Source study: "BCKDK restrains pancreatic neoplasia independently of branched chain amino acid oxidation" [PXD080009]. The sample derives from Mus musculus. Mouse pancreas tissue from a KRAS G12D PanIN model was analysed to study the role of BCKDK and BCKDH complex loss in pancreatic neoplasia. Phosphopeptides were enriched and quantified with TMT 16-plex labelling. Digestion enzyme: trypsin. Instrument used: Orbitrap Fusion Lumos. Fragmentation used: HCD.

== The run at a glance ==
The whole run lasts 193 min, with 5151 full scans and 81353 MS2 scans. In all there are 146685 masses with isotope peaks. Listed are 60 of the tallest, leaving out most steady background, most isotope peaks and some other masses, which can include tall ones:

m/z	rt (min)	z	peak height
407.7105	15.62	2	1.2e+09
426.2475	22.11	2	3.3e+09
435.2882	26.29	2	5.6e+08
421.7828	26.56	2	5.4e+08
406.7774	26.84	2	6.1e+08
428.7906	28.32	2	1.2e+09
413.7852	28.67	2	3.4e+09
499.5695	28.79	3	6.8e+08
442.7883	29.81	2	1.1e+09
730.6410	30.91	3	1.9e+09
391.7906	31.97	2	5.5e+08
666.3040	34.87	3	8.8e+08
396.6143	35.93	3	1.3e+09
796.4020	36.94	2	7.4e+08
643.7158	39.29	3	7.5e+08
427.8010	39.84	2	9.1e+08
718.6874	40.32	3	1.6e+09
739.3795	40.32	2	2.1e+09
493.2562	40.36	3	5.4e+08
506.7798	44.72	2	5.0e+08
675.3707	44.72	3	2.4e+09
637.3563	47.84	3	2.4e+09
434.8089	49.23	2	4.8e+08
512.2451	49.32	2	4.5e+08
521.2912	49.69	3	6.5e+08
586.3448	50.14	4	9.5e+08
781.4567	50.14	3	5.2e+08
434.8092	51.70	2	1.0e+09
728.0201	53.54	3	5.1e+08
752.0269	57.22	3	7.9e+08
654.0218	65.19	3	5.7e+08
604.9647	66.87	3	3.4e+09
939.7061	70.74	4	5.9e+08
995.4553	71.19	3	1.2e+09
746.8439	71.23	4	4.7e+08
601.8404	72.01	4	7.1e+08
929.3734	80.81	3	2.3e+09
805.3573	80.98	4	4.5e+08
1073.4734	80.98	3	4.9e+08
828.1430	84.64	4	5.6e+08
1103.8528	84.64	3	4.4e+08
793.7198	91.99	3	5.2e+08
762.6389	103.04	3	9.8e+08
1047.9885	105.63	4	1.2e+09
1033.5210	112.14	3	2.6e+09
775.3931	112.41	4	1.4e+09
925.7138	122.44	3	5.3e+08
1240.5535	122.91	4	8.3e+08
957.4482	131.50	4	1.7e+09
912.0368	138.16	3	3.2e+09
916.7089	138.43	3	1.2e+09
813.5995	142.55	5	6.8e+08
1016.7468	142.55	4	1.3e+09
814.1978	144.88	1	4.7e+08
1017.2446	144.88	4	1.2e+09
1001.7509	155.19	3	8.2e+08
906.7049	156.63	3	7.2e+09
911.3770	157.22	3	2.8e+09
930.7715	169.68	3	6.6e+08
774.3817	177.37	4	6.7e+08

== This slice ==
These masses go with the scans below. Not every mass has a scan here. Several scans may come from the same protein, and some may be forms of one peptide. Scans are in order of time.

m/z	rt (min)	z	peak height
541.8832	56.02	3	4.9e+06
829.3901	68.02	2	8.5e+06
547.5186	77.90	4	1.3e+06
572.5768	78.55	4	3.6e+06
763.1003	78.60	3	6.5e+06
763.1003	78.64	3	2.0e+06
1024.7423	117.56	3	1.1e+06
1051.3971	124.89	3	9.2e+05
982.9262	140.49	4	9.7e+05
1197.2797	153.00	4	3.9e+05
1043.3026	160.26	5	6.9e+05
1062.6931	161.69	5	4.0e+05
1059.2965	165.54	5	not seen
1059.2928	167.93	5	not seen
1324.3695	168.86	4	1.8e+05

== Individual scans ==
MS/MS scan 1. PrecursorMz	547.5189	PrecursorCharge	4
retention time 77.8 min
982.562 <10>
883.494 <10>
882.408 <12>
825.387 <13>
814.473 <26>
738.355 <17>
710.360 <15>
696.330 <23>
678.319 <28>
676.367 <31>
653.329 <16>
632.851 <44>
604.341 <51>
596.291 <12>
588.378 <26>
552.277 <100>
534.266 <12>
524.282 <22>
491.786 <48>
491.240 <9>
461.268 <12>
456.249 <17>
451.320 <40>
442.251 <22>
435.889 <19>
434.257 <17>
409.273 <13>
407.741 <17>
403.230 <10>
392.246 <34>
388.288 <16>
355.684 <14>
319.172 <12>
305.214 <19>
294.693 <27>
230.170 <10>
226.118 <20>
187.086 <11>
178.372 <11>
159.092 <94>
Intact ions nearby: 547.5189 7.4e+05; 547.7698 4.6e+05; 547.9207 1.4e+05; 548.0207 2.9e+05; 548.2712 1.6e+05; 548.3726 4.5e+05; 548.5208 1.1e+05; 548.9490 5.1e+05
Peak assignments: y2++ 294.69; whole tag 305.21; b1 392.25; y1 451.32; y2 588.38; b3 676.37
Assignment: (+304.21)-SFHFS(+79.97)SLLS(+79.97)EHK(+304.21) (45%); else (+304.21)-SFHFSS(+79.97)LLS(+79.97)EHK(+304.21) (25%); else (+304.21)-SFHFS(+79.97)S(+79.97)LLSEHK(+304.21) (15%)
The fragments leave the site open.

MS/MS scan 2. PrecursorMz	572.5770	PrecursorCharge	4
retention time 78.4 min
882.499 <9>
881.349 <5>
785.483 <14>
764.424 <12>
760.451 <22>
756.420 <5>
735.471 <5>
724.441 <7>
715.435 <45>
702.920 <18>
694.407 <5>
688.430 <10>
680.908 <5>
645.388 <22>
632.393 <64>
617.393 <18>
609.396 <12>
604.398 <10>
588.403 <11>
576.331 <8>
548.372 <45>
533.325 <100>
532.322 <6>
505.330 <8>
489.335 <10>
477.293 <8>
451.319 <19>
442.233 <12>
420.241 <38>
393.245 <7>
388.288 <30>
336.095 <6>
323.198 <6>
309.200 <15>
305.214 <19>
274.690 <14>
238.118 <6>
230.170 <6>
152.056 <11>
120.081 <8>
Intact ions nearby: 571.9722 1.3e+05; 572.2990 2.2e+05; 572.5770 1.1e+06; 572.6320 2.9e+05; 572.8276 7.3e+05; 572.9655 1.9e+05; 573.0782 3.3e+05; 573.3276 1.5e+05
Peak assignments: y2++ 274.69; whole tag 305.21; y3-H3PO4++ 309.20; PAS(+79.97) internal 336.10; y5-H3PO4++ 393.25; b1 420.24; y5++ 442.23; y1 451.32; a2 505.33; b2 533.33; y2 548.37; a3 604.40; y6-H3PO4++ 609.40; y3-H3PO4 617.39; b3 632.39; PDK(+304.21) internal 645.39; y4-H3PO4 688.43; b7-NH3++ 694.41; b7++ 702.92; y8-H3PO4++ 715.44; b4 760.45; y8++ 764.42; y5-H3PO4 785.48
Assignment: (+304.21)-DLVQPDK(+304.21)PAS(+79.97)PK(+304.21) (99%)

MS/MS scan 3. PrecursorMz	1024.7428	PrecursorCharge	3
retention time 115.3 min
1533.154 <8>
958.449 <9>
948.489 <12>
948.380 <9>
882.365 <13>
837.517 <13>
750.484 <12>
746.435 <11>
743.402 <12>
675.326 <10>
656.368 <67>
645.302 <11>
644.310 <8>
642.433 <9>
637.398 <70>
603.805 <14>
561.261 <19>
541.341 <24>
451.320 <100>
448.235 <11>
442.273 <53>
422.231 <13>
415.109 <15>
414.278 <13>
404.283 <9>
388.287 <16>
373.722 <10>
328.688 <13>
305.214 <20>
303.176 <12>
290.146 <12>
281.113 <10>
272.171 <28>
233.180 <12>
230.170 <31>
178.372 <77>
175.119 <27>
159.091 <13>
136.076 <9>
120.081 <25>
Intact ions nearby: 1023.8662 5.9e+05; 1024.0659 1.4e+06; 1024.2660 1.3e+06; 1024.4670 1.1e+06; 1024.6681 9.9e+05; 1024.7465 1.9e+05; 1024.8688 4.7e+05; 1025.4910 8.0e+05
Peak assignments: immonium W 159.09; whole tag 305.21; b3++ 328.69; a1 414.28; b1 442.27; y1 451.32; b2 541.34; y2 637.40; b3 656.37; b4 743.40; y3 750.48; y4 837.52
Assignment: (+304.21)-HVDSS(+79.97)EES(+79.97)LDS(+79.97)DDDC(+57.02)SLWK(+304.21) (65%); else none of these (35%)

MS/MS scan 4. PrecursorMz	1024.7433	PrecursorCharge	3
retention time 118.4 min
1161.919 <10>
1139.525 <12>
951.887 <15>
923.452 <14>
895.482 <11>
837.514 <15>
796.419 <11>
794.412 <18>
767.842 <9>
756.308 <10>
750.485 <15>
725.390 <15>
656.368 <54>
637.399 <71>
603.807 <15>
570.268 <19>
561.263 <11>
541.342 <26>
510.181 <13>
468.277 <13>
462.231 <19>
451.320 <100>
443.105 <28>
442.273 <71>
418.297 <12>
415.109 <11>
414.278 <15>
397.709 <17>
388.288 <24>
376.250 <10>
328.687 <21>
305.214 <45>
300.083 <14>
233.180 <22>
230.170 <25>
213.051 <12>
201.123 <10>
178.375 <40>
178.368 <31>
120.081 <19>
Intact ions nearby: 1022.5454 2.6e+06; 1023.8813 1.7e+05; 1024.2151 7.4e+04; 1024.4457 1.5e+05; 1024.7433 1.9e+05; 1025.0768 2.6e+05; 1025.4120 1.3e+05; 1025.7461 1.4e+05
Peak assignments: SL internal 201.12; whole tag 305.21; b3++ 328.69; a1 414.28; b1 442.27; y1 451.32; b2 541.34; y2 637.40; b3 656.37; b4-H2O 725.39; y3 750.49; y4 837.51
Assignment: (+304.21)-HVDSS(+79.97)EES(+79.97)LDS(+79.97)DDDC(+57.02)SLWK(+304.21) (25%); else (+304.21)-HVDS(+79.97)S(+79.97)EESLDS(+79.97)DDDC(+57.02)SLWK(+304.21) (15%); else (+304.21)-HVDS(+79.97)S(+79.97)EES(+79.97)LDSDDDC(+57.02)SLWK(+304.21) (15%); else (+304.21)-HVDS(+79.97)SEES(+79.97)LDS(+79.97)DDDC(+57.02)SLWK(+304.21) (15%); else none of these (30%)
The fragments leave the site open.

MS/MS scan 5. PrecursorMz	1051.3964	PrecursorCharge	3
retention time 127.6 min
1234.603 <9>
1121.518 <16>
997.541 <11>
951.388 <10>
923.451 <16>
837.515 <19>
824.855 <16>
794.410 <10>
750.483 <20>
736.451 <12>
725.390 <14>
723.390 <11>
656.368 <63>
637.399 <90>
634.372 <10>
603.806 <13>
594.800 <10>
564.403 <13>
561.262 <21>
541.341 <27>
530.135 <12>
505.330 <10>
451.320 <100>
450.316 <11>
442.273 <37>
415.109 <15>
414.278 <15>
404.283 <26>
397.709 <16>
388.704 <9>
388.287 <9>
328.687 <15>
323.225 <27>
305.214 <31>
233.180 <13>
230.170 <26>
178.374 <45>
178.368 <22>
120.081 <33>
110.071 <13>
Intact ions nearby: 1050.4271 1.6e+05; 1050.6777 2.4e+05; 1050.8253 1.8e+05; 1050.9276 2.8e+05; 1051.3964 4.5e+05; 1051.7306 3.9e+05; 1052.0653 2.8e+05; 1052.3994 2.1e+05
Peak assignments: immonium H 110.07; whole tag 305.21; b3++ 328.69; a1 414.28; b1 442.27; y1 451.32; b2 541.34; y2 637.40; b3 656.37; b4-H3PO4 725.39; y3 750.48; y4 837.52; y5 997.54
Assignment: (+304.21)-HVDS(+79.97)S(+79.97)EES(+79.97)LDS(+79.97)DDDC(+57.02)SLWK(+304.21) (75%); else none of these (25%)

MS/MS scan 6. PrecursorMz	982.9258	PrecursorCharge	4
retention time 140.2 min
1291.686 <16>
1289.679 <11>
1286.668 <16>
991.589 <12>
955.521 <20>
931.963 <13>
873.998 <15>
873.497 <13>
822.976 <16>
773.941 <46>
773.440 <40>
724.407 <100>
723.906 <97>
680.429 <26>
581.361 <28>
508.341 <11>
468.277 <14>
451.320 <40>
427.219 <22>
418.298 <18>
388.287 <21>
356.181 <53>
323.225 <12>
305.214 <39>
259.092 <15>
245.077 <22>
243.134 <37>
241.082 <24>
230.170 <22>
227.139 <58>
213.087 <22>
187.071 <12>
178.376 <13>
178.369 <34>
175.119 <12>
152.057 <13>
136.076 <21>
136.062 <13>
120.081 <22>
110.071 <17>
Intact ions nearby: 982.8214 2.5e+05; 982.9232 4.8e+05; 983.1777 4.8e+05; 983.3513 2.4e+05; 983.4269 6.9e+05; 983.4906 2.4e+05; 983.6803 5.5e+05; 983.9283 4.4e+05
Peak assignments: b2 227.14; whole tag 305.21; b3 356.18; b4 427.22; y1 451.32; y10++ 723.91; y10++ isotope 724.41; y11++ 773.44; y11++ isotope 773.94; y12++ 822.98; y13++ 873.50; y13++ isotope 874.00; y6 991.59
Assignment: (+42.01)-ALEAGDMEEGQLS(+79.97)DSDS(+79.97)DMTVVPSDRPLQMAK(+304.21) (30%); else (+42.01)-ALEAGDMEEGQLS(+79.97)DS(+79.97)DSDMTVVPSDRPLQMAK(+304.21) (30%); else (+42.01)-ALEAGDMEEGQLSDS(+79.97)DS(+79.97)DMTVVPSDRPLQMAK(+304.21) (30%)
The fragments leave the site open.

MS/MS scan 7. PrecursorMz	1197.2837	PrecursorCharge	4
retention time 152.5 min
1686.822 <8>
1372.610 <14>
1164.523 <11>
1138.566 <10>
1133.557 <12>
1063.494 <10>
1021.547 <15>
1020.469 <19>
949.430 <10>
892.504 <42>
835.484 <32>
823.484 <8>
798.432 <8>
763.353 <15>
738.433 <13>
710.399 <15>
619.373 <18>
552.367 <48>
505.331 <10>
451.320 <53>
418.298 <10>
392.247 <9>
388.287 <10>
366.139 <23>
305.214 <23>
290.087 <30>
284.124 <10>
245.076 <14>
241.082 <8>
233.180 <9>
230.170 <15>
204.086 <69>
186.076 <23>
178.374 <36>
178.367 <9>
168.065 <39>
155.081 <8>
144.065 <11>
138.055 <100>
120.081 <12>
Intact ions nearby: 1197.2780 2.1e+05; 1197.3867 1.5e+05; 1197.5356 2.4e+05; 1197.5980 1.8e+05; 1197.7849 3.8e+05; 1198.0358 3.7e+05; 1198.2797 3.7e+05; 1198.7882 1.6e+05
Peak assignments: immonium F 120.08; EGP internal 284.12; whole tag 305.21; b1 392.25; y1 451.32; b2 505.33; y2 552.37; b3 619.37; y4 738.43; y5 835.48; y6 892.50; y7 1021.55; b7 1138.57
Assignment: (+304.21)-SLNFQEDDDTSRETFAS(+79.97)DTNEALAS(+79.97)LDEAQEGPGETK(+304.21) (10%); else (+304.21)-SLNFQEDDDTS(+79.97)RETFASDTNEALAS(+79.97)LDEAQEGPGETK(+304.21) (10%); else (+304.21)-SLNFQEDDDTS(+79.97)RETFAS(+79.97)DTNEALASLDEAQEGPGETK(+304.21) (10%); else (+304.21)-SLNFQEDDDT(+79.97)SRETFASDTNEALAS(+79.97)LDEAQEGPGETK(+304.21) (5%); else none of these (65%)
The fragments leave the site open.

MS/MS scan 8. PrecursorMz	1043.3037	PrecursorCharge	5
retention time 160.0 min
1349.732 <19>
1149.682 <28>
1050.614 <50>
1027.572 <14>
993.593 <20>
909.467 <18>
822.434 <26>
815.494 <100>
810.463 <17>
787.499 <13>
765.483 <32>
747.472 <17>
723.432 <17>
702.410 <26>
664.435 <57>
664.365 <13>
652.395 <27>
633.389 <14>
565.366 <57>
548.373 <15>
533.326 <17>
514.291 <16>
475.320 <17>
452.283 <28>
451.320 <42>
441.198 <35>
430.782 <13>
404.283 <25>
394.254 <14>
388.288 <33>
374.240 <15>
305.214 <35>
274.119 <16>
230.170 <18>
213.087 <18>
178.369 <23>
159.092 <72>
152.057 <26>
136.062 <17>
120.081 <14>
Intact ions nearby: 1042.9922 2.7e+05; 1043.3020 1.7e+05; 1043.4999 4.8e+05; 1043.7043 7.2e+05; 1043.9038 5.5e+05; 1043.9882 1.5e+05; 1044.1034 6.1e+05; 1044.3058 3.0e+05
Peak assignments: immonium F 120.08; whole tag 305.21; y1 451.32; b1 452.28; b2 565.37; y3 652.40; b3 664.44; y4 723.43; b4-H2O 747.47; b4 765.48; y5 810.46; b6 993.59; b7 1050.61; b8 1149.68; y10 1349.73
Assignment: (+304.21)-FIVTLDGVPS(+79.97)PPGYMSDQEEEMC(+57.02)FEGMK(+304.21)PVNQTSASNK(+304.21) (75%); else (+304.21)-FIVTLDGVPSPPGYMS(+79.97)DQEEEMC(+57.02)FEGMK(+304.21)PVNQTSASNK(+304.21) (10%); else none of these (15%)
The fragments leave the site open.

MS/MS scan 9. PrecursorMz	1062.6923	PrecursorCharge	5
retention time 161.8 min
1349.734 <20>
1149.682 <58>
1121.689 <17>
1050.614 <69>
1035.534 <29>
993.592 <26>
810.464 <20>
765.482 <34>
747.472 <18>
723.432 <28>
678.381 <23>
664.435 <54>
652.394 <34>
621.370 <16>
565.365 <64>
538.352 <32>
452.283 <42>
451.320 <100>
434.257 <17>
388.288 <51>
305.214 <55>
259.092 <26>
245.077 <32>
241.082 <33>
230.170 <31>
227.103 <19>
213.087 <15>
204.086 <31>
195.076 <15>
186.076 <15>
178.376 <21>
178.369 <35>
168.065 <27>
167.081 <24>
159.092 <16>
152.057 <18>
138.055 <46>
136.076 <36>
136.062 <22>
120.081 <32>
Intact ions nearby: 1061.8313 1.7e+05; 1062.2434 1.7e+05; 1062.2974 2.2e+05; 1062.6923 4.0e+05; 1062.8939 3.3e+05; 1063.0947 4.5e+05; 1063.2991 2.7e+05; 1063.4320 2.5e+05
Peak assignments: immonium F 120.08; immonium Y 136.08; EE-H2O internal 241.08; EE internal 259.09; whole tag 305.21; y1 451.32; b1 452.28; b2 565.37; GMK(+304.21) internal 621.37; y3 652.39; b3 664.44; y4 723.43; b4-H2O 747.47; b4 765.48; y5 810.46; b6 993.59; b7 1050.61; a8 1121.69; b8 1149.68; y10 1349.73
Assignment: (+304.21)-FIVTLDGVPS(+79.97)PP(+15.99)GY(+79.97)MSDQEEEMC(+57.02)FEGMK(+304.21)PVNQTSASNK(+304.21) with an M+1 precursor (50%); else (+304.21)-FIVTLDGVPS(+79.97)PPGYM(+15.99)S(+79.97)DQEEEMC(+57.02)FEGMK(+304.21)PVNQTSASNK(+304.21) with an M+1 precursor (15%); else none of these (35%)
The fragments leave the site open.

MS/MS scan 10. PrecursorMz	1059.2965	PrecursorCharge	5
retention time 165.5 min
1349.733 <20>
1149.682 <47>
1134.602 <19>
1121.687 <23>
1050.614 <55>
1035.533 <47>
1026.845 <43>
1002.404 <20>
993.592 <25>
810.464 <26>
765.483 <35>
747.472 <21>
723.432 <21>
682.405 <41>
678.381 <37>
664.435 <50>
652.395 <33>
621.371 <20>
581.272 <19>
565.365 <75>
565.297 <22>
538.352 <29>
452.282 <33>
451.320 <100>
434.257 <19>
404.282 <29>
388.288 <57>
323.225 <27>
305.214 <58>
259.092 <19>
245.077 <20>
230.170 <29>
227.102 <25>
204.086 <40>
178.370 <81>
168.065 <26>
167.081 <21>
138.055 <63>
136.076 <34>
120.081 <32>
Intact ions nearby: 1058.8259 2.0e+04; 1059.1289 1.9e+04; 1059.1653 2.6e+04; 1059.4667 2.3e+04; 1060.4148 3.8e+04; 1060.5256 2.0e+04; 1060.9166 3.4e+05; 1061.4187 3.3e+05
Peak assignments: immonium F 120.08; immonium Y 136.08; EE internal 259.09; whole tag 305.21; y1 451.32; b1 452.28; b2 565.37; GMK(+304.21) internal 621.37; y3 652.40; b3 664.44; y4 723.43; b4-H2O 747.47; b4 765.48; y5 810.46; b6 993.59; b7 1050.61; a8 1121.69; b8 1149.68; y10 1349.73
Assignment: (+304.21)-FIVTLDGVPS(+79.97)PPGYMS(+79.97)DQEEEMC(+57.02)FEGMK(+304.21)PVNQTSASNK(+304.21) (60%); else (+304.21)-FIVTLDGVPS(+79.97)PPGY(+79.97)MSDQEEEMC(+57.02)FEGMK(+304.21)PVNQTSASNK(+304.21) (15%); else (+304.21)-FIVTLDGVPS(+79.97)PPGYMSDQEEEMC(+57.02)FEGMK(+304.21)PVNQT(+79.97)SASNK(+304.21) (5%); else none of these (20%)
The fragments leave the site open.

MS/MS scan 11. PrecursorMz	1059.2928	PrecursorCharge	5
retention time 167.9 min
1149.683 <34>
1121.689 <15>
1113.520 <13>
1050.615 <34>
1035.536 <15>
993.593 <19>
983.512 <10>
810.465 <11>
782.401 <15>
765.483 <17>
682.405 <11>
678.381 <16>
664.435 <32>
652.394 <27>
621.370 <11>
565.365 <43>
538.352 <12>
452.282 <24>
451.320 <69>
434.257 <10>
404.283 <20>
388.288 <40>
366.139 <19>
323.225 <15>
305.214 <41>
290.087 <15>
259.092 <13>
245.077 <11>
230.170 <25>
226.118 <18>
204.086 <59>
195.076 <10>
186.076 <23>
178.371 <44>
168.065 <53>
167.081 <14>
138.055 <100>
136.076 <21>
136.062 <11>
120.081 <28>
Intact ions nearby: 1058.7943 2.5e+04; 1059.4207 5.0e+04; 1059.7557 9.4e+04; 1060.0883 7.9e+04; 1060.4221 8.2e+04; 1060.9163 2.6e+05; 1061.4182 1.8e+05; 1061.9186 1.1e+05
Peak assignments: immonium F 120.08; immonium Y 136.08; whole tag 305.21; y1 451.32; b1 452.28; b2 565.37; GMK(+304.21) internal 621.37; y3 652.39; b3 664.44; b4 765.48; y5 810.47; b6 993.59; b7 1050.62; a8 1121.69; b8 1149.68
Assignment: (+304.21)-FIVTLDGVPS(+79.97)PPGYMSDQEEEMC(+57.02)FEGMK(+304.21)PVNQT(+79.97)SASNK(+304.21) (50%); else (+304.21)-FIVTLDGVPS(+79.97)PPGYMS(+79.97)DQEEEMC(+57.02)FEGMK(+304.21)PVNQTSASNK(+304.21) (10%); else (+304.21)-FIVTLDGVPS(+79.97)PPGYMSDQEEEMC(+57.02)FEGMK(+304.21)PVNQTS(+79.97)ASNK(+304.21) (10%); else (+304.21)-FIVTLDGVPSPPGYMS(+79.97)DQEEEMC(+57.02)FEGMK(+304.21)PVNQT(+79.97)SASNK(+304.21) (10%); else none of these (20%)
The fragments leave the site open.

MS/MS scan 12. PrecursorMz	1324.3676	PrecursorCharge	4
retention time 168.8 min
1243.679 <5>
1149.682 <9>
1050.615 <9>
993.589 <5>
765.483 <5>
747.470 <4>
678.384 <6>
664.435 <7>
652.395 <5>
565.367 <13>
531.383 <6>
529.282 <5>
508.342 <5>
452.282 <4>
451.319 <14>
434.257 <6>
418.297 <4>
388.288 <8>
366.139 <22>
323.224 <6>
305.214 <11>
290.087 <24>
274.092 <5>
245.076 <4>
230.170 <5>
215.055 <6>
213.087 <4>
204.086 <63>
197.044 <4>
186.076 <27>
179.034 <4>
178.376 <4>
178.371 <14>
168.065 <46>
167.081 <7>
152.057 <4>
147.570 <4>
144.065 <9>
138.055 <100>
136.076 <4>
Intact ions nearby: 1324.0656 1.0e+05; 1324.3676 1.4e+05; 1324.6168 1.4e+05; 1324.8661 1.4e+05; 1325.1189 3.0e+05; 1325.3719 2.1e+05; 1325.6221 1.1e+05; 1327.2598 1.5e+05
Peak assignments: immonium Y 136.08; whole tag 305.21; y1 451.32; b1 452.28; b2 565.37; y3 652.40; b3 664.44; b4-H2O 747.47; b4 765.48; b6 993.59; b7 1050.62; b8 1149.68
Assignment: (+304.21)-FIVTLDGVPS(+79.97)PPGYMSDQEEEMC(+57.02)FEGMK(+304.21)PVNQTS(+79.97)ASNK(+304.21) with an M+2 precursor (25%); else (+304.21)-FIVTLDGVPS(+79.97)PPGYMSDQEEEMC(+57.02)FEGMK(+304.21)PVNQT(+79.97)SASNK(+304.21) with an M+2 precursor (15%); else none of these (60%)
The fragments leave the site open.

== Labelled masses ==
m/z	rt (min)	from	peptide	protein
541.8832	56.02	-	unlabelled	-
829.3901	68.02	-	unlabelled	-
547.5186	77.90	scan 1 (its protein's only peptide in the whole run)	(+304.21)-SFHFS(+79.97)SLLS(+79.97)EHK(+304.21) (site uncertain)	Zfp595 (rests on one peptide)
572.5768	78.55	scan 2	(+304.21)-DLVQPDK(+304.21)PAS(+79.97)PK(+304.21)	Zc3h14
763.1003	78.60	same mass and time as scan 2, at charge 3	(+304.21)-DLVQPDK(+304.21)PAS(+79.97)PK(+304.21)	Zc3h14
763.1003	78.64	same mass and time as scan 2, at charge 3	(+304.21)-DLVQPDK(+304.21)PAS(+79.97)PK(+304.21)	Zc3h14
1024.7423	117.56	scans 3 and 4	(+304.21)-HVDSS(+79.97)EES(+79.97)LDS(+79.97)DDDC(+57.02)SLWK(+304.21) (uncertain)	Phax, if the peptide is right
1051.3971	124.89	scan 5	(+304.21)-HVDS(+79.97)S(+79.97)EES(+79.97)LDS(+79.97)DDDC(+57.02)SLWK(+304.21) (uncertain)	Phax, if the peptide is right
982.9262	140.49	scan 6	(+42.01)-ALEAGDMEEGQLS(+79.97)DSDS(+79.97)DMTVVPSDRPLQMAK(+304.21) (site uncertain)	Phax
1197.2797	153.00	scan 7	(+304.21)-SLNFQEDDDTSRETFAS(+79.97)DTNEALAS(+79.97)LDEAQEGPGETK(+304.21) (only a guess)	Phax, if the peptide is right
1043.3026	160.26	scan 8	(+304.21)-FIVTLDGVPS(+79.97)PPGYMSDQEEEMC(+57.02)FEGMK(+304.21)PVNQTSASNK(+304.21) (site uncertain)	Zc3h14
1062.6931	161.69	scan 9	(+304.21)-FIVTLDGVPS(+79.97)PP(+15.99)GY(+79.97)MSDQEEEMC(+57.02)FEGMK(+304.21)PVNQTSASNK(+304.21) with an M+1 precursor (only a guess)	Zc3h14, if the peptide is right
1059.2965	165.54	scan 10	(+304.21)-FIVTLDGVPS(+79.97)PPGYMS(+79.97)DQEEEMC(+57.02)FEGMK(+304.21)PVNQTSASNK(+304.21) (site uncertain)	Zc3h14
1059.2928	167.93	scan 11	(+304.21)-FIVTLDGVPS(+79.97)PPGYMSDQEEEMC(+57.02)FEGMK(+304.21)PVNQT(+79.97)SASNK(+304.21) (uncertain)	Zc3h14, if the peptide is right
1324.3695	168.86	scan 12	(+304.21)-FIVTLDGVPS(+79.97)PPGYMSDQEEEMC(+57.02)FEGMK(+304.21)PVNQTS(+79.97)ASNK(+304.21) with an M+2 precursor (only a guess)	Zc3h14, if the peptide is right

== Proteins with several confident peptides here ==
- Scans 2, 8 and 10: 2 peptides of Zinc finger CCCH domain-containing protein 14 (Zc3h14, Q8BJ05). These scans cover residues 506-555 of its 735 residues. Scans 9, 11 and 12 may belong here too.